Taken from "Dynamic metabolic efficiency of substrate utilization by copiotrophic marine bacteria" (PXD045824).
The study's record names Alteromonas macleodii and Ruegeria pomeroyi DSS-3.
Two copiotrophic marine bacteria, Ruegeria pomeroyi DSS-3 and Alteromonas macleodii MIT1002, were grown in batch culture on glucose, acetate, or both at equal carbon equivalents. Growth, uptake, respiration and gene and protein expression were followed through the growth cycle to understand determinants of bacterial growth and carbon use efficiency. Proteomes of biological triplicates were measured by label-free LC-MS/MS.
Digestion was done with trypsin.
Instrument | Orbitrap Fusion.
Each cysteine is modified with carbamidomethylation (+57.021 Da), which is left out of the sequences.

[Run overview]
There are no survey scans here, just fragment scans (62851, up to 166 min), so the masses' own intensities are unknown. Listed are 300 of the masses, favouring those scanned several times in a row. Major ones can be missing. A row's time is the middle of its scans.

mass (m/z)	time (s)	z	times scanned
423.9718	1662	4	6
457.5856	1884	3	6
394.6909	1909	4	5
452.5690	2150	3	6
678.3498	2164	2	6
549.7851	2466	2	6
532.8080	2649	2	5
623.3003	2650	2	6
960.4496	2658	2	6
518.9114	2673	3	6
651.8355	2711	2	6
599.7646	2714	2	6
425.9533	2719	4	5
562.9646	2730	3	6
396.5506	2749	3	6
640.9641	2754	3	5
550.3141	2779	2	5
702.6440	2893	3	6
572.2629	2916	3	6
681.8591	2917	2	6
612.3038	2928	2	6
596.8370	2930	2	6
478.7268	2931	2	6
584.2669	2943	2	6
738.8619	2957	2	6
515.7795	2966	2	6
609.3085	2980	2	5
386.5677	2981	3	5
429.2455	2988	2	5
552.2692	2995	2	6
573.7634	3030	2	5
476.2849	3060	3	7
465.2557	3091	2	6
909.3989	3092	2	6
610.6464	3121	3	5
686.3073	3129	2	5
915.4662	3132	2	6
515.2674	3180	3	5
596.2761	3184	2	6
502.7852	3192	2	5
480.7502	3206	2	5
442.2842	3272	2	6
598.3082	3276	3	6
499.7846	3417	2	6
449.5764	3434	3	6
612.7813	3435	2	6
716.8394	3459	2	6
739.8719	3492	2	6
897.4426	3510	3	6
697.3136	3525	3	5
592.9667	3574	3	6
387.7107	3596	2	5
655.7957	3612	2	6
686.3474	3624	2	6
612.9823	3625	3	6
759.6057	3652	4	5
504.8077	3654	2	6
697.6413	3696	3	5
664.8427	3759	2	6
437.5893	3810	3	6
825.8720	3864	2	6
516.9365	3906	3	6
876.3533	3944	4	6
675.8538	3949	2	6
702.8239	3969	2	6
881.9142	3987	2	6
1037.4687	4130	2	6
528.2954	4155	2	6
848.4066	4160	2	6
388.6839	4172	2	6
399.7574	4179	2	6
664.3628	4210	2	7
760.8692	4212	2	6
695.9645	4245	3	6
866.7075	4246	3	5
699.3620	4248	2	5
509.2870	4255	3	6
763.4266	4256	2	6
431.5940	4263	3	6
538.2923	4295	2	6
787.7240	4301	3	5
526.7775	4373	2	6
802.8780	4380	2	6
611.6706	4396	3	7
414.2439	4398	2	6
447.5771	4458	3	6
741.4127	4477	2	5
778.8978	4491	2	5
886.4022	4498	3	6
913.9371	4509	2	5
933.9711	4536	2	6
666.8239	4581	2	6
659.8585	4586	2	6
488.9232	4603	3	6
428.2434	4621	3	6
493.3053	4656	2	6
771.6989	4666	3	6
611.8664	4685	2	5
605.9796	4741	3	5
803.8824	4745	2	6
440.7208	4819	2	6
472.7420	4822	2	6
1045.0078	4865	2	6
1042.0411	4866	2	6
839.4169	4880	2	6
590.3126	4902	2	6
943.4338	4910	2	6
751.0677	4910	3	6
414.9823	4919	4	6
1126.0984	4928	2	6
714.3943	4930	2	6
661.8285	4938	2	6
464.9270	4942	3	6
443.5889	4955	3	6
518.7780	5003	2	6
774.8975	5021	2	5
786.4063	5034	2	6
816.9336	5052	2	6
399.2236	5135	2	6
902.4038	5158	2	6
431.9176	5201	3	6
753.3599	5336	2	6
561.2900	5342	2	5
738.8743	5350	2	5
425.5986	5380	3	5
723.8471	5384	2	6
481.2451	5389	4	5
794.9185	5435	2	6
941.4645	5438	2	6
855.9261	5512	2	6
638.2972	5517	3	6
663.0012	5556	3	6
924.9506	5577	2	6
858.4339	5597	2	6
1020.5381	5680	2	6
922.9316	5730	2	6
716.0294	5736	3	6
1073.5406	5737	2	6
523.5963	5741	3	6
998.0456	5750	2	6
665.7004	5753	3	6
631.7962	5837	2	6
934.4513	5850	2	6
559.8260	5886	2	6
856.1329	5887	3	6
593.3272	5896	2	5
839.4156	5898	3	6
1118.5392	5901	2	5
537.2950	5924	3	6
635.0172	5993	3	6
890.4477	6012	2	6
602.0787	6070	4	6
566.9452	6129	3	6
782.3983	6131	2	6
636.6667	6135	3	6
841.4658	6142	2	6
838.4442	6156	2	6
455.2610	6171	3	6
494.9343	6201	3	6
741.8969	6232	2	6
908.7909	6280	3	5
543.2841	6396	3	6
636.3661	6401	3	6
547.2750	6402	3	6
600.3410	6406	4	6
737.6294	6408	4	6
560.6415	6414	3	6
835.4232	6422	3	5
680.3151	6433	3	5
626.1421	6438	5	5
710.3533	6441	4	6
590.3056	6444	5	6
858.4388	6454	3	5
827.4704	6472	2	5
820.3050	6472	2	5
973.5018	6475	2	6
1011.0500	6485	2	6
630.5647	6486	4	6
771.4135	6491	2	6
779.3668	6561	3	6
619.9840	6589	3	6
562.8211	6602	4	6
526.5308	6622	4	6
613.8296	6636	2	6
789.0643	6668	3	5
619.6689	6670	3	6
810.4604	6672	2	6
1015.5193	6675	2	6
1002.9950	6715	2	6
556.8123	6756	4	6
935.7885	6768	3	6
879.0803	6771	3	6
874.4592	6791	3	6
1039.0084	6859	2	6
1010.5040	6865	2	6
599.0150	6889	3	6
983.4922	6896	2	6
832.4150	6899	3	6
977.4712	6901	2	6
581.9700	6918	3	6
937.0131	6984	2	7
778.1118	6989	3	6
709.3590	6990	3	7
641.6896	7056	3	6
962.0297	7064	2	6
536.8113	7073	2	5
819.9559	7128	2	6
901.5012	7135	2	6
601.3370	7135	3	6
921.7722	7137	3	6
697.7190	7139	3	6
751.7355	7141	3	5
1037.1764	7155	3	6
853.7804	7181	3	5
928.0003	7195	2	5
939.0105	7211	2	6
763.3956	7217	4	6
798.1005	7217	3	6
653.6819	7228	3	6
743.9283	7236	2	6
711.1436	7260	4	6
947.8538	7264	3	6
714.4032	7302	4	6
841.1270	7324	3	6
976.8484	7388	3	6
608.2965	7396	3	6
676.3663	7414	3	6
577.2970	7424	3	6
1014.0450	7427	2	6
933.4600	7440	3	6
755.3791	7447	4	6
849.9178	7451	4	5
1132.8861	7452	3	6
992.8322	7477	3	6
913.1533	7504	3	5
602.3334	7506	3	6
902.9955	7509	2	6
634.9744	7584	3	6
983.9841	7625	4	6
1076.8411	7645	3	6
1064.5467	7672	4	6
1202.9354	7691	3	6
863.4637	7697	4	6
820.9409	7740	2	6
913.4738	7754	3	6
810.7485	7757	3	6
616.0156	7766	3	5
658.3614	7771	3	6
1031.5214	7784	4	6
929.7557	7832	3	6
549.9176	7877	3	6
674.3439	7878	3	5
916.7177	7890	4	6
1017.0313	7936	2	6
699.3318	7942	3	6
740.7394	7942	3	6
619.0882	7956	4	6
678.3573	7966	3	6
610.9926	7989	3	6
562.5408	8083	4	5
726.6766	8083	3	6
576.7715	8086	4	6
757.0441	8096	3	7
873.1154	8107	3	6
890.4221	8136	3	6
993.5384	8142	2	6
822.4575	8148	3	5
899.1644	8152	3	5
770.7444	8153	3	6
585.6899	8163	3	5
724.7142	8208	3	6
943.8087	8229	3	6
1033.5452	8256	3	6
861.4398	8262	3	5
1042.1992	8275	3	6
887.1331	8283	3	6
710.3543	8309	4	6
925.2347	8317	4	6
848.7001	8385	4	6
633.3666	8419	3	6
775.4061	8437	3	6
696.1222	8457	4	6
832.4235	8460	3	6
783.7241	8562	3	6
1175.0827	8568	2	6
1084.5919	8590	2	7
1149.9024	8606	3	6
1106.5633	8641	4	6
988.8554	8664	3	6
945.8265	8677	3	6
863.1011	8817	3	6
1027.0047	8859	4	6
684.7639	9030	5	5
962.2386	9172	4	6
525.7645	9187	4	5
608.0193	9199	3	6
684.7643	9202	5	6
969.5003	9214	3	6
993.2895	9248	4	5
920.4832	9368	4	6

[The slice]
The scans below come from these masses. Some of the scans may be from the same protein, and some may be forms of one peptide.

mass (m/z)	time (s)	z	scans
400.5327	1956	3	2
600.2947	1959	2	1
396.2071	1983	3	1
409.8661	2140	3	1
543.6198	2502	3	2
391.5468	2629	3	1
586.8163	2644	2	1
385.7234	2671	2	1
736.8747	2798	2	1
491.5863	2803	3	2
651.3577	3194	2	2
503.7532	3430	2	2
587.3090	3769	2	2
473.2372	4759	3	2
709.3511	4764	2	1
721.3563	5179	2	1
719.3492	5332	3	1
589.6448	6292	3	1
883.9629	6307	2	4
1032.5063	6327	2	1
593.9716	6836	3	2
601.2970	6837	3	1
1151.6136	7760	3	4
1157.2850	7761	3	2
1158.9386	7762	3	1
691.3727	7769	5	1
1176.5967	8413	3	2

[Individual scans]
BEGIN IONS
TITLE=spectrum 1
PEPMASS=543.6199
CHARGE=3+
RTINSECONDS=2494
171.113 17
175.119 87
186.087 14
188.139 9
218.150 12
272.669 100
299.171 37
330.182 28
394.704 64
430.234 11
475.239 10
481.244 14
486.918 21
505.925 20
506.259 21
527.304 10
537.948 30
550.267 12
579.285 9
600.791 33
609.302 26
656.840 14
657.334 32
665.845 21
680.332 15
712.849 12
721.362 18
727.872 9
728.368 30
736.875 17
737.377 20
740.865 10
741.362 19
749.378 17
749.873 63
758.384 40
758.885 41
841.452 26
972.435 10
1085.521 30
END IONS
Peaks accounted for: 175.119 is y1, 272.669 is y4²⁺, 330.182 is y5²⁺, 394.704 is y6²⁺, 609.302 is y10²⁺, 665.845 is y11²⁺, 486.918 is y12³⁺, 758.384 is y13²⁺, 505.925 is y13³⁺, 171.113 is b2, 299.171 is b3, 841.452 is b8, 1085.521 is b10, 727.872 is b13²⁺, 527.304 is y4-NH3, 550.267 is y9-NH3²⁺, 600.791 is y10-NH3²⁺, 656.840 is y11-H2O²⁺, 657.334 is y11-NH3²⁺, 721.362 is y12-NH3²⁺, 749.378 is y13-H2O²⁺, 749.873 is y13-NH3²⁺, 537.948 is p-NH3³⁺, 186.087 is internal GQ, 506.259 is y13³⁺ iso1, 758.885 is y13²⁺ iso1
Possible identities:
- LGQLTGRDEDNVRR [0.99]
Protein: Carbamoyl phosphate synthase large chain (carB, Q5LUX9)

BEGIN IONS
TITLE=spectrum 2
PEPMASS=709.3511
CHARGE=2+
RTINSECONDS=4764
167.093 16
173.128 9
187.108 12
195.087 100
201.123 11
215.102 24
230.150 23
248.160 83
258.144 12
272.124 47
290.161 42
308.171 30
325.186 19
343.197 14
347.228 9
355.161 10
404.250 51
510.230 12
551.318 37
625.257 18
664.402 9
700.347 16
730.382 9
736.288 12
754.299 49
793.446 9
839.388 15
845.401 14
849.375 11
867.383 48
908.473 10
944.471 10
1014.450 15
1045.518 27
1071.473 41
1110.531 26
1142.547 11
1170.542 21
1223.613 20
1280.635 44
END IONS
Peaks accounted for: 248.160 is y2, 347.228 is y3, 404.250 is y4, 551.318 is y5, 664.402 is y6, 793.446 is y7, 908.473 is y8, 1110.531 is y10, 1223.613 is y11, 1280.635 is y12, 195.087 is b2, 308.171 is b3, 510.230 is b5, 625.257 is b6, 754.299 is b7, 867.383 is b8, 1014.450 is b9, 1071.473 is b10, 1170.542 is b11, 230.150 is y2-H2O, 290.161 is b3-H2O, 736.288 is b7-H2O, 849.375 is b8-H2O, 167.093 is a2, 839.388 is a8, 1142.547 is a11, 700.347 is p-H2O²⁺, 173.128 is internal LS-CO, 201.123 is internal LS, 258.144 is internal GLS
Possible identities:
- HGLSDDEIFGVTK [0.99]
Protein: Carbamoyl phosphate synthase large chain (carB, Q5LUX9)
Looks chimeric with: VDGVTVDYYSAVK, 2+, precursor 708.35. Ions: 215.102 is b2, 272.124 is b3, 845.401 is y7, 944.471 is y8, 1045.518 is y9

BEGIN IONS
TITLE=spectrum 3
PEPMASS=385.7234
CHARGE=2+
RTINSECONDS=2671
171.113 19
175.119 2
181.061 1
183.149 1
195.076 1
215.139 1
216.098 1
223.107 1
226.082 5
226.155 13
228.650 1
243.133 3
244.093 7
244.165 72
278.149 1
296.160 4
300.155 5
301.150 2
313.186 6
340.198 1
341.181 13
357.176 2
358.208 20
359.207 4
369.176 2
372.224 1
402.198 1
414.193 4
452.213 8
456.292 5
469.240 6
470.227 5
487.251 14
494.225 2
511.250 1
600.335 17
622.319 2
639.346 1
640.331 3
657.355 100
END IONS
Peaks accounted for: 244.165 is y2, 358.208 is y3, 487.251 is y4, 600.335 is y5, 657.355 is y6, 171.113 is b2, 226.155 is y2-H2O, 340.198 is y3-H2O, 341.181 is y3-NH3, 469.240 is y4-H2O, 470.227 is y4-NH3, 639.346 is y6-H2O, 640.331 is y6-NH3, 215.139 is internal LE-CO, 216.098 is internal EN-CO, 226.082 is internal EN-H2O, 243.133 is internal LE, 244.093 is internal EN, 300.155 is internal GLE, 357.176 is internal LEN
Possible identities:
- IGLENPK [0.99]
Protein: Carbamoyl phosphate synthase large chain (carB, Q5LUX9)

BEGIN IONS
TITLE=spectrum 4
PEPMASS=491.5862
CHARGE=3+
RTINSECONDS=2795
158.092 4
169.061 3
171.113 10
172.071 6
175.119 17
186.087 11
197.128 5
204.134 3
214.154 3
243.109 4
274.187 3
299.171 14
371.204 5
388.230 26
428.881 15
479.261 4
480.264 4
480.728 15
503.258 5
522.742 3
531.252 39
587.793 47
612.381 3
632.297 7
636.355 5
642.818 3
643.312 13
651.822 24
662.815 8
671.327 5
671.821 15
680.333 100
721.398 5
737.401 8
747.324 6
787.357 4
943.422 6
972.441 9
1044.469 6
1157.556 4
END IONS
Against scan 1, this peptide measures about 156.10 Da lighter. Shared peaks include that scan's b2, b3 and y1. Shifted by that mass, divided by the ion's charge: scan 1's y10²⁺ to 531.252 (y9²⁺ here), y11²⁺ to 587.793 (y10²⁺ here), y13²⁺ to 680.333 (y12²⁺ here).
Peaks accounted for: 175.119 is y1, 274.187 is y2, 388.230 is y3, 503.258 is y4, 632.297 is y5, 747.324 is y6, 480.728 is y8²⁺, 531.252 is y9²⁺, 587.793 is y10²⁺, 651.822 is y11²⁺, 680.333 is y12²⁺, 171.113 is b2, 299.171 is b3, 158.092 is y1-NH3, 371.204 is y3-NH3, 943.422 is y8-NH3, 1044.469 is y9-NH3, 522.742 is y9-NH3²⁺, 1157.556 is y10-NH3, 642.818 is y11-H2O²⁺, 643.312 is y11-NH3²⁺, 671.327 is y12-H2O²⁺, 671.821 is y12-NH3²⁺, 186.087 is internal GQ
Possible identities:
- LGQLTGRDEDNVR [0.99]
Protein: Carbamoyl phosphate synthase large chain (carB, Q5LUX9)

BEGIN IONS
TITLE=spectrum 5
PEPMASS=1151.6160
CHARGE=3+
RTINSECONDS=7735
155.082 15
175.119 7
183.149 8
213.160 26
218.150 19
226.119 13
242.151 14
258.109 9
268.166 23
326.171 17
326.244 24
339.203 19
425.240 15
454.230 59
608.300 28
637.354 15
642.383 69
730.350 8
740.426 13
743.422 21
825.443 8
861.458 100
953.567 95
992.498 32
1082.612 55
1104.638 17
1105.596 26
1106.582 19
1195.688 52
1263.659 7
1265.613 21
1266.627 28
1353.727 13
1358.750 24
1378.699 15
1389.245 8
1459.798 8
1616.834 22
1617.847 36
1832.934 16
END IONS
Peaks accounted for: 218.150 is y2, 642.383 is y6, 743.422 is y7, 953.567 is y9, 1082.612 is y10, 1195.688 is y11, 1358.750 is y12, 1459.798 is y13, 213.160 is b2, 326.244 is b3, 740.426 is b7, 1104.638 is b11-H2O, 155.082 is internal PG, 242.151 is internal GLA, 258.109 is internal ADA, 268.166 is internal PGL, 326.171 is internal PEV, 339.203 is internal PGLA, 425.240 is internal PEVV, 454.230 is internal PGLAD, 637.354 is internal PITPEV
Possible identities:
- VILVNSNPATIMTDPGLADATYIEPITPEVVAK [0.90]
Protein: Carbamoyl phosphate synthase large chain (carB, Q5LUX9)

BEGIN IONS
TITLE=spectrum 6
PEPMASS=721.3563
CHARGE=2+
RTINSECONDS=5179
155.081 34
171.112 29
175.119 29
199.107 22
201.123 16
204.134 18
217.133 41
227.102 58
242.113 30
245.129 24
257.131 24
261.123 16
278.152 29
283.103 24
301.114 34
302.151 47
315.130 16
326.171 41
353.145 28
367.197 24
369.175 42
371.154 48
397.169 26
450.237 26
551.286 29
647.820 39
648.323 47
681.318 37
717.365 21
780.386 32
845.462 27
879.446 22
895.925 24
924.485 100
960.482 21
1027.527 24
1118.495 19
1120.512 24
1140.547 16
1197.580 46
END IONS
Peaks accounted for: 278.152 is y2, 450.237 is y4, 551.286 is y5, 924.485 is y8, 1140.547 is y10, 1197.580 is y11, 647.820 is y12²⁺, 245.129 is b2, 302.151 is b3, 261.123 is y2-NH3, 217.133 is a2, 242.113 is internal PGS, 371.154 is internal PGSE, 648.323 is y12²⁺ iso1
Possible identities:
- FPGSEPYLTTAMK [0.99]
Protein: Carbamoyl phosphate synthase large chain (carB, Q5LUX9)
Looks chimeric with: GLMAPEVMTLCDKGNTQAAR, 3+, precursor 721.68. Ions: 171.112 is b2, 175.119 is y1, 717.365 is y7, 845.462 is y8, 960.482 is y9, 1120.512 is y10

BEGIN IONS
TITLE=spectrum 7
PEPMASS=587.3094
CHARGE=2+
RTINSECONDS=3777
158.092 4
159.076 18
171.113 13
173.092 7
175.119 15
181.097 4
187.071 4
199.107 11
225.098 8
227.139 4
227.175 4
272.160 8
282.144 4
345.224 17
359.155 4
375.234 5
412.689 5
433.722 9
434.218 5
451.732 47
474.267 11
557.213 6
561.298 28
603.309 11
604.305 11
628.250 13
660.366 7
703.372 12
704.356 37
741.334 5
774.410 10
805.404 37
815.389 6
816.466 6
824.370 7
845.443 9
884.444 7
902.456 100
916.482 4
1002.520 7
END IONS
Peaks accounted for: 175.119 is y1, 345.224 is y3, 474.267 is y4, 603.309 is y5, 704.356 is y6, 805.404 is y7, 902.456 is y8, 451.732 is y8²⁺, 159.076 is b2, 272.160 is b3, 158.092 is y1-NH3, 884.444 is y8-H2O, 171.113 is internal GL, 181.097 is internal PT-H2O, 187.071 is internal EG, 199.107 is internal PT
Possible identities:
- TGLPTTEEGLR [0.99]
Protein: Carbamoyl phosphate synthase large chain (carB, Q5LUX9)

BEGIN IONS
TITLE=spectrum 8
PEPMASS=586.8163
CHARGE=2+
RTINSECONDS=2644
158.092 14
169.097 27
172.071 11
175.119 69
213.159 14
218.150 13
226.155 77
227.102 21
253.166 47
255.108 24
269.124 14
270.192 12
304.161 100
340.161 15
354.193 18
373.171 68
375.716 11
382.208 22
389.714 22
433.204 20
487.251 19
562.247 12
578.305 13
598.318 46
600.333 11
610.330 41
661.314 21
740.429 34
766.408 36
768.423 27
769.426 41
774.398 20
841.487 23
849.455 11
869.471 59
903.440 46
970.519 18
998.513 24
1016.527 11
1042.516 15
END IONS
Peaks accounted for: 175.119 is y1, 304.161 is y2, 433.204 is y3, 562.247 is y4, 661.314 is y5, 774.398 is y6, 903.440 is y7, 270.192 is b2, 740.429 is b6, 869.471 is b7, 998.513 is b8, 158.092 is y1-NH3, 1042.516 is y8-NH3, 253.166 is b2-NH3, 382.208 is b3-NH3, 970.519 is a8, 578.305 is p-NH3²⁺, 213.159 is internal IV
Possible identities:
- IREIVEEER [0.99]
Protein: Carbamoyl phosphate synthase large chain (carB, Q5LUX9)

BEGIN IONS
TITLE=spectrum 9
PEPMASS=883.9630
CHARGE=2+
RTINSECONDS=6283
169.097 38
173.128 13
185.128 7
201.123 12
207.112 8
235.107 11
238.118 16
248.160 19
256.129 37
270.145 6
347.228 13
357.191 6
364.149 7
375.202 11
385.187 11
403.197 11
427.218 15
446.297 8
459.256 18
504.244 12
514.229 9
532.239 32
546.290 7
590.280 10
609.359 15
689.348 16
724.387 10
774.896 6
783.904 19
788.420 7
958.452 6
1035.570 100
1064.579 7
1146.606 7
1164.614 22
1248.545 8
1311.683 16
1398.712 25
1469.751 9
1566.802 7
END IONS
Peaks accounted for: 248.160 is y2, 347.228 is y3, 446.297 is y4, 609.359 is y5, 724.387 is y6, 1035.570 is y9, 1164.614 is y10, 1311.683 is y11, 1398.712 is y12, 1469.751 is y13, 1566.802 is y14, 783.904 is y14²⁺, 201.123 is b2, 1146.606 is y10-H2O, 774.896 is y14-H2O²⁺, 173.128 is a2, 169.097 is internal PA, 207.112 is internal SF-CO, 235.107 is internal SF, 238.118 is internal PAS-H2O, 256.129 is internal PAS, 270.145 is internal TPA, 364.149 is internal SFE, 403.197 is internal PASF, 427.218 is internal PTID, 532.239 is internal PASFE, 590.280 is internal PTIDY, 689.348 is internal PTIDYV
Possible identities:
- VTPASFEPTIDYVVTK [0.99]
Protein: Carbamoyl phosphate synthase large chain (carB, Q5LUX9)

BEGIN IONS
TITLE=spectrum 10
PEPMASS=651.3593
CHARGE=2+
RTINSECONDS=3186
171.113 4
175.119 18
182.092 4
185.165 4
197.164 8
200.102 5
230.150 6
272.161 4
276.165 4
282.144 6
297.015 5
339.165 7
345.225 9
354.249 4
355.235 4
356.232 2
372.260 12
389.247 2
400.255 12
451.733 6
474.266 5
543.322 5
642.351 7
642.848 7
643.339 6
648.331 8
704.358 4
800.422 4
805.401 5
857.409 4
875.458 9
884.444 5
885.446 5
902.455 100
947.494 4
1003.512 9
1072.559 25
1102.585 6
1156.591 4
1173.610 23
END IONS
Compared with scan 7, this peptide measures about 128.10 Da heavier. The peaks in common include scan 7's y1, y3, y4, y6, y7, y8 and y8²⁺. Moved by the same mass: that scan's b3 to 400.255 (b4 here).
Peaks accounted for: 175.119 is y1, 345.225 is y3, 474.266 is y4, 704.358 is y6, 805.401 is y7, 902.455 is y8, 451.733 is y8²⁺, 1072.559 is y10, 1173.610 is y11, 230.150 is b2, 400.255 is b4, 884.444 is y8-H2O, 1156.591 is y11-NH3, 372.260 is a4, 642.351 is p-H2O²⁺, 642.848 is p-NH3²⁺, 171.113 is internal GL, 272.161 is internal TGL, 885.446 is y8-H2O iso1
Possible identities:
- KTGLPTTEEGLR [0.99]
Protein: Carbamoyl phosphate synthase large chain (carB, Q5LUX9)

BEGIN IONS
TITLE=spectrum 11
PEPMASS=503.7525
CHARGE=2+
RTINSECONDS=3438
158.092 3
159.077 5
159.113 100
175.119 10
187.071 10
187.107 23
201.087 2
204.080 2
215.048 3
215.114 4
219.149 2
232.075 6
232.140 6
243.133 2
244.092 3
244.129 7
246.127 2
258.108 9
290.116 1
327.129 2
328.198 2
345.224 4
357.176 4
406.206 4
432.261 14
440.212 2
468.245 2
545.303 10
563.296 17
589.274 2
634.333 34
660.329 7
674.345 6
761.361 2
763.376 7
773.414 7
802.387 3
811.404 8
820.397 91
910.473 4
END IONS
Peaks accounted for: 175.119 is y1, 232.140 is y2, 345.224 is y3, 563.296 is y5, 634.333 is y6, 763.376 is y7, 820.397 is y8, 187.107 is b2, 244.129 is b3, 158.092 is y1-NH3, 215.114 is y2-NH3, 328.198 is y3-NH3, 802.387 is y8-H2O, 159.113 is a2, 159.077 is internal GE-CO, 187.071 is internal GE, 201.087 is internal EA, 258.108 is internal GEA, 290.116 is internal AMS, 357.176 is internal VGEA
Possible identities:
- SVGEAMSIGR [0.99]
Protein: Carbamoyl phosphate synthase large chain (carB, Q5LUX9)
Looks chimeric with: KLENIVHEEQIR, 3+, precursor 503.28. Ions: 545.303 is y4, 674.345 is y5, 811.404 is y6, 910.473 is y7

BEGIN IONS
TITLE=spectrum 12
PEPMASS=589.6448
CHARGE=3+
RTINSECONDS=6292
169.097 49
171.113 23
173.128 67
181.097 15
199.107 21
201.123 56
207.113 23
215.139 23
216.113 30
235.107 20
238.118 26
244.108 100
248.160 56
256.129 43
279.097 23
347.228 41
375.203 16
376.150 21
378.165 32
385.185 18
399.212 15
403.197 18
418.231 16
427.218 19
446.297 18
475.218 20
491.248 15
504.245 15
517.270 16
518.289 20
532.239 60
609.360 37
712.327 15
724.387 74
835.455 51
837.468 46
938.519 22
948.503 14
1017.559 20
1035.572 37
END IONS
The same neutral mass as scan 9, in a different charge state and at about the same time. Recurring here: scan 9's b2, y2, y3, y4, y5, y6 and y9.
Peaks accounted for: 248.160 is y2, 347.228 is y3, 446.297 is y4, 609.360 is y5, 724.387 is y6, 837.468 is y7, 938.519 is y8, 1035.572 is y9, 518.289 is y9²⁺, 201.123 is b2, 215.139 is y4-NH3²⁺, 1017.559 is y9-H2O, 173.128 is a2, 169.097 is internal PA, 171.113 is internal TP-CO, 181.097 is internal TP-H2O, 199.107 is internal TP, 207.113 is internal SF-CO, 235.107 is internal SF, 238.118 is internal PAS-H2O, 256.129 is internal PAS, 279.097 is internal DY, 378.165 is internal DYV, 403.197 is internal PASF, 427.218 is internal PTID, 475.218 is internal FEPT, 491.248 is internal IDYV, 532.239 is internal PASFE
Possible identities:
- VTPASFEPTIDYVVTK [0.99]
Protein: Carbamoyl phosphate synthase large chain (carB, Q5LUX9)

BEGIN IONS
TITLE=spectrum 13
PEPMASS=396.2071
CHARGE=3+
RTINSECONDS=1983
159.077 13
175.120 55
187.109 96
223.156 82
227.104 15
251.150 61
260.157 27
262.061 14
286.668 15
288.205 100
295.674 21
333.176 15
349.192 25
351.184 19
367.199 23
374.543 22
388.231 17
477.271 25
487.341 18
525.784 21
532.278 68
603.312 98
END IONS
Peaks accounted for: 175.120 is y1, 288.205 is y2, 532.278 is y4, 603.312 is y5, 251.150 is b2, 223.156 is a2, 374.543 is p-CH4SO³⁺
Possible identities:
- HLGM[Oxidation]KADEIR at M+1 [0.75]
Protein: UDP-N-acetylmuramate--L-alanine ligase (murC, Q5LU62), if the peptide is right

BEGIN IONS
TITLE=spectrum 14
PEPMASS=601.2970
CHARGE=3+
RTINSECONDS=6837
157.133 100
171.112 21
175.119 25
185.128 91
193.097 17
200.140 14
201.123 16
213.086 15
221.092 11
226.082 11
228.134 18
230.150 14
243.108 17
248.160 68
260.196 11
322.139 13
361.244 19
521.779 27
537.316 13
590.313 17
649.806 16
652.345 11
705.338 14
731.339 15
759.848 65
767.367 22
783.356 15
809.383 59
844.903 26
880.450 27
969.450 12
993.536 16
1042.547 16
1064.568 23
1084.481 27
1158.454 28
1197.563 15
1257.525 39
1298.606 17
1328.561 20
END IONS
Peaks accounted for: 248.160 is y2, 361.244 is y3, 590.313 is y5, 969.450 is y8, 1084.481 is y9, 1197.563 is y10, 1298.606 is y11, 649.806 is y11²⁺, 731.339 is y12²⁺, 759.848 is y13²⁺, 809.383 is y14²⁺, 844.903 is y15²⁺, 185.128 is b2, 230.150 is y2-H2O, 157.133 is a2, 171.112 is internal AV, 193.097 is internal GY-CO, 221.092 is internal GY, 228.134 is internal AVG, 322.139 is internal GYT
Possible identities:
- LAVGYTLDELDNDITK and a sodium ion in place of a proton (+21.982 Da), position not fixed by the fragments [0.90]
Protein: Carbamoyl phosphate synthase large chain (carB, Q5LUX9)

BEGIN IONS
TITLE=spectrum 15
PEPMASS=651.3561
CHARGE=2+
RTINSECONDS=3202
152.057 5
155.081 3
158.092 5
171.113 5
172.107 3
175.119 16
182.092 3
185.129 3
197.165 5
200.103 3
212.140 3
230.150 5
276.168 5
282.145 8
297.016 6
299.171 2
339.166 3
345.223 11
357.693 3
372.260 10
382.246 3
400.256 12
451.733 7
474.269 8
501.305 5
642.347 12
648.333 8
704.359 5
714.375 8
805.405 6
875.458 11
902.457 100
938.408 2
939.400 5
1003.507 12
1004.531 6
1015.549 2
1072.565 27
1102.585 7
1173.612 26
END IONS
Same precursor as scan 10 and at about the same time. Recurring here: scan 10's y3, y4, y6, y7, y8, y8²⁺, y10 and y11.
Peaks accounted for: 175.119 is y1, 345.223 is y3, 474.269 is y4, 704.359 is y6, 805.405 is y7, 902.457 is y8, 451.733 is y8²⁺, 1015.549 is y9, 1072.565 is y10, 1173.612 is y11, 230.150 is b2, 400.256 is b4, 158.092 is y1-NH3, 212.140 is b2-H2O, 382.246 is b4-H2O, 372.260 is a4, 642.347 is p-H2O²⁺, 171.113 is internal GL
Possible identities:
- KTGLPTTEEGLR [0.99]
Protein: Carbamoyl phosphate synthase large chain (carB, Q5LUX9)

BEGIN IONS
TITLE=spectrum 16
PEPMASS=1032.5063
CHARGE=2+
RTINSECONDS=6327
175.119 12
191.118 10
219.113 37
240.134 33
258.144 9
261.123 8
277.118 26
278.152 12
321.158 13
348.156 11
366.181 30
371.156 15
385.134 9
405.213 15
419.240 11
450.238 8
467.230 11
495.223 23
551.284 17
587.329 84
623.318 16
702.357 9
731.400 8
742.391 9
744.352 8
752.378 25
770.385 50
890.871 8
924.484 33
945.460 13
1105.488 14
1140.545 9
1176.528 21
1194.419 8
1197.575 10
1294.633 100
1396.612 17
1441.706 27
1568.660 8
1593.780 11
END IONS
Against scan 6, the neutral mass is about 622.30 Da heavier. The peaks in common include scan 6's y2, y4, y5, y8 and y11.
Peaks accounted for: 278.152 is y2, 450.238 is y4, 551.284 is y5, 924.484 is y8, 1197.575 is y11, 1294.633 is y12, 1441.706 is y13, 219.113 is b2, 366.181 is b3, 495.223 is b4, 623.318 is b5, 770.385 is b6, 1140.545 is b10, 261.123 is y2-NH3, 752.378 is b6-H2O, 191.118 is a2, 467.230 is a4, 742.391 is a6, 240.134 is internal EK-H2O, 258.144 is internal EK, 277.118 is internal FE, 348.156 is internal AFE, 371.156 is internal PGSE, 405.213 is internal FEK
Possible identities:
- FAFEKFPGSEPYLTTAMK [0.99]
Protein: Carbamoyl phosphate synthase large chain (carB, Q5LUX9)
Looks chimeric with: GLDPDGDGYACGWDPAPFR, 2+, precursor 1033.44. Ions: 175.119 is y1, 419.240 is y3, 587.329 is y5, 702.357 is y6, 945.460 is y8, 1105.488 is y9, 1176.528 is y10, 1396.612 is y12, 1568.660 is y14

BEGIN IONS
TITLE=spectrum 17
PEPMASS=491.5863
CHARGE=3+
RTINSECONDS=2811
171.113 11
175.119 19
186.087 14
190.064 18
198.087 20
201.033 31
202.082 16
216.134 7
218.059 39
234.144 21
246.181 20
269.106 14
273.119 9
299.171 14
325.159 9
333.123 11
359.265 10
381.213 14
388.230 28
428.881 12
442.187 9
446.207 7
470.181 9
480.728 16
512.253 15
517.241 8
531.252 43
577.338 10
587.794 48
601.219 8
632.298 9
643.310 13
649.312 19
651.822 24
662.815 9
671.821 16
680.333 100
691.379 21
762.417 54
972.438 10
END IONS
Same precursor as scan 4 and at about the same time. Recurring here: scan 4's y1, y3, y5, y8²⁺, y9²⁺, y10²⁺, y11²⁺ and y12²⁺.
Peaks accounted for: 175.119 is y1, 388.230 is y3, 632.298 is y5, 480.728 is y8²⁺, 531.252 is y9²⁺, 587.794 is y10²⁺, 651.822 is y11²⁺, 680.333 is y12²⁺, 171.113 is b2, 299.171 is b3, 643.310 is y11-NH3²⁺, 671.821 is y12-NH3²⁺, 186.087 is internal GQ
Possible identities:
- LGQLTGRDEDNVR [0.99]
Protein: Carbamoyl phosphate synthase large chain (carB, Q5LUX9)
Looks chimeric with: GCANSMLVK, 2+, precursor 490.24. Ions: 218.059 is b2, 246.181 is y2, 359.265 is y3, 577.338 is y5, 691.379 is y6, 762.417 is y7

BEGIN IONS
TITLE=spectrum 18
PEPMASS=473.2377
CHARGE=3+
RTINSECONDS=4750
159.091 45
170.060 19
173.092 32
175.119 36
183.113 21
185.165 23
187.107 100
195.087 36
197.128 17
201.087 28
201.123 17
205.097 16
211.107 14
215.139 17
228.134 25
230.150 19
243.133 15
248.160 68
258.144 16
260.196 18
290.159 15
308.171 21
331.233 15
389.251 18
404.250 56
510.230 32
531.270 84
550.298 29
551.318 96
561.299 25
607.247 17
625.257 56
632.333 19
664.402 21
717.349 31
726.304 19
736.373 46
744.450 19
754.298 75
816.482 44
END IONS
Same neutral mass as scan 2, in a different charge state and at about the same time. The peaks in common include that scan's b3, b5, b6, b7, y2, y4, y5 and y6.
Peaks accounted for: 248.160 is y2, 404.250 is y4, 551.318 is y5, 664.402 is y6, 195.087 is b2, 308.171 is b3, 510.230 is b5, 625.257 is b6, 754.298 is b7, 230.150 is y2-H2O, 290.159 is b3-H2O, 607.247 is b6-H2O, 726.304 is a7, 258.144 is internal GLS
Possible identities:
- HGLSDDEIFGVTK [0.99]
Protein: Carbamoyl phosphate synthase large chain (carB, Q5LUX9)

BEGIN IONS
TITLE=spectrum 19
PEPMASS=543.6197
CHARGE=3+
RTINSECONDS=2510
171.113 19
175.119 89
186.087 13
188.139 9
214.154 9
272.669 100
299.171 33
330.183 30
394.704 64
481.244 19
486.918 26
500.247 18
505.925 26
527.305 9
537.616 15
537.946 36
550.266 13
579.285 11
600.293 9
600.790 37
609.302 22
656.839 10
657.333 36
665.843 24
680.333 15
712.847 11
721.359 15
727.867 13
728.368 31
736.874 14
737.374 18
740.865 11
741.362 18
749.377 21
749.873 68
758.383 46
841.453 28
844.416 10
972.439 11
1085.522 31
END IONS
Same precursor as scan 1 and at about the same time. Shared peaks include that scan's y4²⁺, y5²⁺, y6²⁺, y10²⁺, y11²⁺, y12³⁺, y13²⁺ and y13³⁺.
Peaks accounted for: 175.119 is y1, 272.669 is y4²⁺, 330.183 is y5²⁺, 394.704 is y6²⁺, 609.302 is y10²⁺, 665.843 is y11²⁺, 486.918 is y12³⁺, 758.383 is y13²⁺, 505.925 is y13³⁺, 171.113 is b2, 299.171 is b3, 841.453 is b8, 1085.522 is b10, 727.867 is b13²⁺, 527.305 is y4-NH3, 550.266 is y9-NH3²⁺, 600.790 is y10-NH3²⁺, 656.839 is y11-H2O²⁺, 657.333 is y11-NH3²⁺, 721.359 is y12-NH3²⁺, 749.377 is y13-H2O²⁺, 749.873 is y13-NH3²⁺, 537.616 is p-H2O³⁺, 537.946 is p-NH3³⁺, 186.087 is internal GQ
Possible identities:
- LGQLTGRDEDNVRR [0.99]
Protein: Carbamoyl phosphate synthase large chain (carB, Q5LUX9)

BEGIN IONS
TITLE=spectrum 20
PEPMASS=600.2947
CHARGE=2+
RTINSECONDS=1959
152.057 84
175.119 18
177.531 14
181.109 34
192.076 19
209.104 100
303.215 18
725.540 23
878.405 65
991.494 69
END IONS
Peaks accounted for: 303.215 is y2, 878.405 is y7, 991.494 is y8, 209.104 is b2, 181.109 is a2
Possible identities:
- HAIEMAEDRK [0.90]
Protein: Carbamoyl phosphate synthase large chain (carB, Q5LUX9)

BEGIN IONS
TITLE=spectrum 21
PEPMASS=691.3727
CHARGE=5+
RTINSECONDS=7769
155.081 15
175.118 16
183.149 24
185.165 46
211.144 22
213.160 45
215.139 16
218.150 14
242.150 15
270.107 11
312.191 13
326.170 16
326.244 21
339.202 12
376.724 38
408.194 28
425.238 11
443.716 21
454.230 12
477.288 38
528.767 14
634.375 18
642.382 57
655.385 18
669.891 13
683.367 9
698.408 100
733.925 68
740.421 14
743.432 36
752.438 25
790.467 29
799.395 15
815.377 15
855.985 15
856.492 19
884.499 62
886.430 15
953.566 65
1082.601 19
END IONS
Same neutral mass as scan 5, at another charge. Shared peaks include that scan's b2, b3, y2, y6, y7, y9 and y10.
Peaks accounted for: 218.150 is y2, 642.382 is y6, 743.432 is y7, 953.566 is y9, 477.288 is y9²⁺, 1082.601 is y10, 213.160 is b2, 326.244 is b3, 185.165 is a2, 242.150 is internal GLA, 270.107 is internal DPG, 312.191 is internal PIT, 326.170 is internal PEV, 339.202 is internal PGLA, 425.238 is internal PEVV, 454.230 is internal PGLAD
Possible identities:
- VILVNSNPATIMTDPGLADATYIEPITPEVVAK [0.90]
Protein: Carbamoyl phosphate synthase large chain (carB, Q5LUX9)

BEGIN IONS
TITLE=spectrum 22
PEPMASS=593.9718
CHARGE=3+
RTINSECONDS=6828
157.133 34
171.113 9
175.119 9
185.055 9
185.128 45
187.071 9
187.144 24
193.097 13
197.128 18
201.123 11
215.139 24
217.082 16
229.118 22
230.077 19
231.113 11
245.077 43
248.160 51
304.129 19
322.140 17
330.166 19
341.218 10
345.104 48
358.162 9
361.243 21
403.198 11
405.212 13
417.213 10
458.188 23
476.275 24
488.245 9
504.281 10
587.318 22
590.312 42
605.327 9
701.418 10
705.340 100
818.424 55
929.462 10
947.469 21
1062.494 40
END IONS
Against scan 14, the neutral mass is about 21.98 Da lighter. Shared peaks include that scan's b2, y2, y3 and y5. Moved by the same mass: scan 14's y8 to 947.469, y9 to 1062.494.
Peaks accounted for: 248.160 is y2, 361.243 is y3, 476.275 is y4, 590.312 is y5, 705.340 is y6, 818.424 is y7, 947.469 is y8, 1062.494 is y9, 185.128 is b2, 341.218 is b4, 504.281 is b5, 605.327 is b6, 929.462 is y8-H2O, 587.318 is b6-H2O, 157.133 is a2, 171.113 is internal AV, 187.144 is internal TL-CO, 197.128 is internal TL-H2O, 201.123 is internal LD-CO, 215.139 is internal TL, 217.082 is internal DE-CO, 229.118 is internal LD, 230.077 is internal DN, 245.077 is internal DE, 304.129 is internal GYT-H2O, 322.140 is internal GYT, 330.166 is internal TLD, 345.104 is internal DND, 358.162 is internal LDE, 458.188 is internal LDND
Possible identities:
- LAVGYTLDELDNDITK [0.99]
Protein: Carbamoyl phosphate synthase large chain (carB, Q5LUX9)

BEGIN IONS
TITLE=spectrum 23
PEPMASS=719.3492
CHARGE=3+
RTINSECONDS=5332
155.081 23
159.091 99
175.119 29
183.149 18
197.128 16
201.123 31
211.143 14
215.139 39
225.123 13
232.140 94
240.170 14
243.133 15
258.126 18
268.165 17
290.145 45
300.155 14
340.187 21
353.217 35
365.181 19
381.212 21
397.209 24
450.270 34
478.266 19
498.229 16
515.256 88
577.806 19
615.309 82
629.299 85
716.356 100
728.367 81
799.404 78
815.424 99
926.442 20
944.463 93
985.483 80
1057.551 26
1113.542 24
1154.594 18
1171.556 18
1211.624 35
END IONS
Peaks accounted for: 175.119 is y1, 232.140 is y2, 515.256 is y5, 629.299 is y6, 728.367 is y7, 799.404 is y8, 985.483 is y9, 1113.542 is y10, 243.133 is b2, 300.155 is b3, 1171.556 is b12, 498.229 is y5-NH3, 225.123 is b2-H2O, 381.212 is b4-H2O, 215.139 is a2, 159.091 is immonium W
Possible identities:
- EIGVETGGSNVQWAVNPADGR [0.99]
Protein: Carbamoyl phosphate synthase large chain (carB, Q5LUX9)

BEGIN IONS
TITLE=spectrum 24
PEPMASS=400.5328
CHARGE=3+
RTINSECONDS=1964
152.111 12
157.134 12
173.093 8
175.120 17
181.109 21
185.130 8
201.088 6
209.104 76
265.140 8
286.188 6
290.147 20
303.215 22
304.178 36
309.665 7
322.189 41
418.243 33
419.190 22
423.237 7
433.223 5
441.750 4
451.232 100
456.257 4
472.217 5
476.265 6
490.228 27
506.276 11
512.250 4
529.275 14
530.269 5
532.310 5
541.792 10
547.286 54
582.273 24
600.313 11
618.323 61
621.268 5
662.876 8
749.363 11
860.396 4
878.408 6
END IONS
Same neutral mass as scan 20, at another charge and at about the same time. Shared peaks include scan 20's b2, y2 and y7.
Peaks accounted for: 303.215 is y2, 152.111 is y2²⁺, 418.243 is y3, 547.286 is y4, 618.323 is y5, 309.665 is y5²⁺, 749.363 is y6, 878.408 is y7, 209.104 is b2, 322.189 is b3, 451.232 is b4, 582.273 is b5, 286.188 is y2-NH3, 529.275 is y4-H2O, 265.140 is y4-H2O²⁺, 600.313 is y5-H2O, 860.396 is y7-H2O, 304.178 is b3-H2O, 433.223 is b4-H2O, 181.109 is a2, 423.237 is a4, 157.134 is internal AI-CO, 173.093 is internal AE-CO, 185.130 is internal AI, 201.088 is internal AE, 472.217 is internal AEDR
Possible identities:
- HAIEMAEDRK [0.99]
Protein: Carbamoyl phosphate synthase large chain (carB, Q5LUX9)

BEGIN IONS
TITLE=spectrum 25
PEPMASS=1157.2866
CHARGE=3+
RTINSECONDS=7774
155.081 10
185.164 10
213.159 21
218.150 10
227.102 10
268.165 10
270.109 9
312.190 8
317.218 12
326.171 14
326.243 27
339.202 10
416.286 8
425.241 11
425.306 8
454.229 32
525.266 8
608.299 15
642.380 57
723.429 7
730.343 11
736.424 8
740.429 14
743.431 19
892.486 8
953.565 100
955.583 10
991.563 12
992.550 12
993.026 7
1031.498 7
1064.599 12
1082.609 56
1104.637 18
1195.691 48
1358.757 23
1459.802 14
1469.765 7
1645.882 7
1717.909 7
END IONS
Peaks accounted for: 218.150 is y2, 317.218 is y3, 416.286 is y4, 642.380 is y6, 743.431 is y7, 953.565 is y9, 1082.609 is y10, 1195.691 is y11, 1358.757 is y12, 1459.802 is y13, 213.159 is b2, 326.243 is b3, 740.429 is b7, 1064.599 is y10-H2O, 991.563 is b10-H2O, 1104.637 is b11-H2O, 185.164 is a2, 155.081 is internal PG, 227.102 is internal EP, 268.165 is internal PGL, 270.109 is internal DPG, 312.190 is internal PIT, 326.171 is internal PEV, 339.202 is internal PGLA, 425.241 is internal PEVV, 454.229 is internal PGLAD, 525.266 is internal PGLADA
Possible identities:
- VILVNSNPATIM[Oxidation]TDPGLADATYIEPITPEVVAK at M+1 [0.85]
Protein: Carbamoyl phosphate synthase large chain (carB, Q5LUX9)

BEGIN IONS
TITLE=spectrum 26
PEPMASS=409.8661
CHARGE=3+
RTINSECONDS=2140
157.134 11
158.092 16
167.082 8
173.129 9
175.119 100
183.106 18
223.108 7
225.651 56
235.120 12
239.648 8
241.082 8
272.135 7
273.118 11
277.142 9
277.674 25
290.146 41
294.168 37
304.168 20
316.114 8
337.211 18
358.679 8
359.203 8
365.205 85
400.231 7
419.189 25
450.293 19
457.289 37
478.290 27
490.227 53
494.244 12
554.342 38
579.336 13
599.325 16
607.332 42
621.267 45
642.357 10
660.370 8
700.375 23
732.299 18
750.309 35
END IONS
Peaks accounted for: 175.119 is y1, 290.146 is y2, 419.189 is y3, 490.227 is y4, 621.267 is y5, 750.309 is y6, 294.168 is b2, 365.205 is b3, 183.106 is b3²⁺, 478.290 is b4, 239.648 is b4²⁺, 607.332 is b5, 304.168 is b5²⁺, 158.092 is y1-NH3, 272.135 is y2-H2O, 273.118 is y2-NH3, 732.299 is y6-H2O, 277.142 is b2-NH3, 337.211 is a3, 450.293 is a4, 579.336 is a5, 316.114 is internal AED
Possible identities:
- RHAIEMAEDR [0.99]
Protein: Carbamoyl phosphate synthase large chain (carB, Q5LUX9)

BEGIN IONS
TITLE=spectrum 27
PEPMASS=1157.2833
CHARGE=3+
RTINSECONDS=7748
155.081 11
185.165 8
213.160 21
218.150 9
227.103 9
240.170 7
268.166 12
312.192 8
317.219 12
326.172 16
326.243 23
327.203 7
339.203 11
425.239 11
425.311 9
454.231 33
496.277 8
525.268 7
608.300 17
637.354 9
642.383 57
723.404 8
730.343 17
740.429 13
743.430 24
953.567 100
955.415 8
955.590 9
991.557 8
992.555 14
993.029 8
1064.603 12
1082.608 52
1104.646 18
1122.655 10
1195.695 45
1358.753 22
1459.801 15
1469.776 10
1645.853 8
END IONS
Peaks accounted for: 218.150 is y2, 317.219 is y3, 642.383 is y6, 743.430 is y7, 953.567 is y9, 1082.608 is y10, 1195.695 is y11, 1358.753 is y12, 1459.801 is y13, 1645.853 is y15, 213.160 is b2, 326.243 is b3, 425.311 is b4, 740.429 is b7, 1122.655 is b11, 1064.603 is y10-H2O, 723.404 is b7-NH3, 991.557 is b10-H2O, 1104.646 is b11-H2O, 185.165 is a2, 155.081 is internal PG, 227.103 is internal EP, 268.166 is internal PGL, 312.192 is internal PIT, 326.172 is internal PEV, 327.203 is internal LVN, 339.203 is internal PGLA, 425.239 is internal PEVV, 454.231 is internal PGLAD, 496.277 is internal PEVVA, 525.268 is internal PGLADA, 637.354 is internal PITPEV, 992.555 is b10-H2O iso1
Possible identities:
- VILVNSNPATIM[Oxidation]TDPGLADATYIEPITPEVVAK at M+1 [0.80]
- VILVNSNPATIMTDP[Oxidation]GLADATYIEPITPEVVAK at M+1 [0.10]
These differ only in where the modification sits.
Protein: Carbamoyl phosphate synthase large chain (carB, Q5LUX9)

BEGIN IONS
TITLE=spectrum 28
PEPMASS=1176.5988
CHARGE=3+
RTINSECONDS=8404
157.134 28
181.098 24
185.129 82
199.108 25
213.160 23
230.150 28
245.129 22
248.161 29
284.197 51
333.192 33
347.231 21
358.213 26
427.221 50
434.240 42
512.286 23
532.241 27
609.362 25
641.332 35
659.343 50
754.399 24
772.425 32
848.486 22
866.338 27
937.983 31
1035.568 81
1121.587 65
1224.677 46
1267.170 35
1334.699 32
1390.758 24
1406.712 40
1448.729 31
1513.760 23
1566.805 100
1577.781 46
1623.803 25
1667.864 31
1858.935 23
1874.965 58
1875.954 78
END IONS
Against scan 12, this peptide measures about 1760.86 Da heavier. The peaks in common include scan 12's y2, y3, y5 and y9.
Peaks accounted for: 248.161 is y2, 347.231 is y3, 609.362 is y5, 1035.568 is y9, 1566.805 is y14, 1667.864 is y15, 185.129 is b2, 284.197 is b3, 230.150 is y2-H2O, 157.134 is a2, 427.221 is internal PTID, 532.241 is internal PASFE
Possible identities:
- LAVGYTLDELDNDITKVTPASFEPTIDYVVTK [0.90]
Protein: Carbamoyl phosphate synthase large chain (carB, Q5LUX9)

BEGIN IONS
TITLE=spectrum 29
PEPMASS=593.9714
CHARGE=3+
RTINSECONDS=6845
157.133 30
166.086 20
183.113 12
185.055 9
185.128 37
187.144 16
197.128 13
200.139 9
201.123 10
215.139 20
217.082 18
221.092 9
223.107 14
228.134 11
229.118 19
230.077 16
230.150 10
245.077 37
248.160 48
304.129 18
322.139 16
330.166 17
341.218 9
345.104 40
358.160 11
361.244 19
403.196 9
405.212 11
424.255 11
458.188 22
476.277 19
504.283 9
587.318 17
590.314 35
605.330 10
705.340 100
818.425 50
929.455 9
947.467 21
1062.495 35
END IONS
The same precursor as scan 22 and at about the same time. Recurring here: that scan's b6, y2, y3, y5, y6, y7, y8 and y9.
Peaks accounted for: 248.160 is y2, 361.244 is y3, 590.314 is y5, 705.340 is y6, 818.425 is y7, 947.467 is y8, 1062.495 is y9, 185.128 is b2, 341.218 is b4, 504.283 is b5, 605.330 is b6, 230.150 is y2-H2O, 929.455 is y8-H2O, 587.318 is b6-H2O, 157.133 is a2, 187.144 is internal TL-CO, 197.128 is internal TL-H2O, 201.123 is internal LD-CO, 215.139 is internal TL, 217.082 is internal DE-CO, 221.092 is internal GY, 228.134 is internal AVG, 229.118 is internal LD, 230.077 is internal DN, 245.077 is internal DE, 304.129 is internal GYT-H2O, 322.139 is internal GYT, 330.166 is internal TLD, 345.104 is internal DND, 358.160 is internal LDE, 458.188 is internal LDND
Possible identities:
- LAVGYTLDELDNDITK [0.99]
Protein: Carbamoyl phosphate synthase large chain (carB, Q5LUX9)

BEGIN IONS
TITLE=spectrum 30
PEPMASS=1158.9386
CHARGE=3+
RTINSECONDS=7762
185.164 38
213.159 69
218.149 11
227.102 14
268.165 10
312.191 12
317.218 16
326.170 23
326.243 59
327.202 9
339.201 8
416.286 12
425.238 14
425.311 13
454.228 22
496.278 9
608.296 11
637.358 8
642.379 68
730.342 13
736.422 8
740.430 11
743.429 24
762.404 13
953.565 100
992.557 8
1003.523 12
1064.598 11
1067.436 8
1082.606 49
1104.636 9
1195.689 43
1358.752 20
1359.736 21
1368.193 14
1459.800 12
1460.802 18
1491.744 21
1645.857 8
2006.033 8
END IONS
Relative to scan 21, this peptide measures about 21.97 Da heavier. Shared peaks include that scan's b2, b3, y2, y6, y7, y9 and y10.
Peaks accounted for: 218.149 is y2, 317.218 is y3, 416.286 is y4, 642.379 is y6, 743.429 is y7, 953.565 is y9, 1082.606 is y10, 1195.689 is y11, 1358.752 is y12, 1459.800 is y13, 1645.857 is y15, 1368.193 is y26²⁺, 213.159 is b2, 326.243 is b3, 425.311 is b4, 740.430 is b7, 1491.744 is b14, 1064.598 is y10-H2O, 1104.636 is b11-H2O, 185.164 is a2, 227.102 is internal EP, 268.165 is internal PGL, 312.191 is internal PIT, 326.170 is internal PEV, 327.202 is internal LVN, 339.201 is internal PGLA, 425.238 is internal PEVV, 454.228 is internal PGLAD, 496.278 is internal PEVVA, 637.358 is internal PITPEV, 1460.802 is y13 iso1
Possible identities:
- VILVNSNPATIMTDPGLADATYIEPITPEVVAK with a sodium ion in place of a proton (+21.982 Da) (unlocalised) [0.90]
Protein: Carbamoyl phosphate synthase large chain (carB, Q5LUX9)

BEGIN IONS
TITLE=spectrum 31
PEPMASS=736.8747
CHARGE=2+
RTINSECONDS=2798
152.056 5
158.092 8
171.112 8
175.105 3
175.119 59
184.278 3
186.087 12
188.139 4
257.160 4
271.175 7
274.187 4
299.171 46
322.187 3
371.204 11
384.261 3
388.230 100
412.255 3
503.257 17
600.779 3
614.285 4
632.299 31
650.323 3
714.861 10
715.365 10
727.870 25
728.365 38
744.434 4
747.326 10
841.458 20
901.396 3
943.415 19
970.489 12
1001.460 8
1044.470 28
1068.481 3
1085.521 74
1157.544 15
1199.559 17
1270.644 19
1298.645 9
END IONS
Same neutral mass as scan 4, at another charge and at about the same time. Shared peaks include that scan's b2, b3, y1, y2, y3, y4, y5 and y6.
Peaks accounted for: 175.119 is y1, 274.187 is y2, 388.230 is y3, 503.257 is y4, 632.299 is y5, 747.326 is y6, 171.112 is b2, 299.171 is b3, 412.255 is b4, 841.458 is b8, 970.489 is b9, 1085.521 is b10, 1199.559 is b11, 158.092 is y1-NH3, 257.160 is y2-NH3, 371.204 is y3-NH3, 614.285 is y5-H2O, 943.415 is y8-NH3, 1044.470 is y9-NH3, 1157.544 is y10-NH3, 271.175 is a3, 384.261 is a4, 727.870 is p-H2O²⁺, 728.365 is p-NH3²⁺, 186.087 is internal GQ
Possible identities:
- LGQLTGRDEDNVR [0.99]
Protein: Carbamoyl phosphate synthase large chain (carB, Q5LUX9)

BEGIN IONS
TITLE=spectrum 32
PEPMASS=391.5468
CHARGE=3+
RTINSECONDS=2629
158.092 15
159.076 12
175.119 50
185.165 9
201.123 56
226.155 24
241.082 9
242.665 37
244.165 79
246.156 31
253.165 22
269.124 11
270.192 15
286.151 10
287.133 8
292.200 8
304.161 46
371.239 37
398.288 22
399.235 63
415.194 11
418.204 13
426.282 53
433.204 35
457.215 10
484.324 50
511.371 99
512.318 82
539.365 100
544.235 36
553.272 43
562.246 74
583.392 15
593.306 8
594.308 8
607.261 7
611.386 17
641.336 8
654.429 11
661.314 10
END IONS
The same neutral mass as scan 8, at another charge and at about the same time. Shared peaks include scan 8's b2, y1, y2, y3, y4 and y5.
Peaks accounted for: 175.119 is y1, 304.161 is y2, 433.204 is y3, 562.246 is y4, 661.314 is y5, 270.192 is b2, 399.235 is b3, 512.318 is b4, 611.386 is b5, 158.092 is y1-NH3, 286.151 is y2-H2O, 287.133 is y2-NH3, 415.194 is y3-H2O, 544.235 is y4-H2O, 253.165 is b2-NH3, 371.239 is a3, 484.324 is a4, 583.392 is a5
Possible identities:
- IREIVEEER [0.99]
Protein: Carbamoyl phosphate synthase large chain (carB, Q5LUX9)

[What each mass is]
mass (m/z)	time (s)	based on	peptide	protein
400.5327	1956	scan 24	HAIEMAEDRK	carB
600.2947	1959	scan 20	HAIEMAEDRK	carB
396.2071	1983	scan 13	HLGM[Oxidation]KADEIR at M+1 (uncertain)	murC, if the peptide is right
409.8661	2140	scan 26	RHAIEMAEDR	carB
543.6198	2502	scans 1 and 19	LGQLTGRDEDNVRR	carB
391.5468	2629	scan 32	IREIVEEER	carB
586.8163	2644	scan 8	IREIVEEER	carB
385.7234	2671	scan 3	IGLENPK	carB
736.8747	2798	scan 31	LGQLTGRDEDNVR	carB
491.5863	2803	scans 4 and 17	LGQLTGRDEDNVR	carB
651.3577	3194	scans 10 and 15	KTGLPTTEEGLR	carB
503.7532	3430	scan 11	SVGEAMSIGR	carB
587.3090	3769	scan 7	TGLPTTEEGLR	carB
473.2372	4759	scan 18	HGLSDDEIFGVTK	carB
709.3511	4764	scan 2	HGLSDDEIFGVTK	carB
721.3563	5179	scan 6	FPGSEPYLTTAMK	carB
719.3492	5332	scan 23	EIGVETGGSNVQWAVNPADGR	carB
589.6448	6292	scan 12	VTPASFEPTIDYVVTK	carB
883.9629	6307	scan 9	VTPASFEPTIDYVVTK	carB
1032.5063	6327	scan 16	FAFEKFPGSEPYLTTAMK	carB
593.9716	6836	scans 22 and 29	LAVGYTLDELDNDITK	carB
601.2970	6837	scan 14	LAVGYTLDELDNDITK with a sodium ion in place of a proton (+21.982 Da); the site is not settled	carB
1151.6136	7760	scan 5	VILVNSNPATIMTDPGLADATYIEPITPEVVAK	carB
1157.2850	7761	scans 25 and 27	VILVNSNPATIM[Oxidation]TDPGLADATYIEPITPEVVAK at M+1	carB
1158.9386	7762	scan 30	VILVNSNPATIMTDPGLADATYIEPITPEVVAK plus a sodium ion in place of a proton (+21.982 Da), site not determined	carB
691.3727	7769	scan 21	VILVNSNPATIMTDPGLADATYIEPITPEVVAK	carB
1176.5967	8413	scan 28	LAVGYTLDELDNDITKVTPASFEPTIDYVVTK	carB

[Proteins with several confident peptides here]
- Scans 1, 2, 3, 4, 5, 6, 7, 8, 9, 10, 11, 12, 14, 15, 16, 17, 18, 19, 20, 21, 22, 23, 24, 25, 26, 27, 28, 29, 30, 31 and 32: 17 peptides of Carbamoyl phosphate synthase large chain (carB, Q5LUX9). These scans cover residues 44-76, 120-130, 139-145, 287-307, 339-370, 374-401, 467-479, 488-496, 500-511 and 523-536 of its 1122 residues.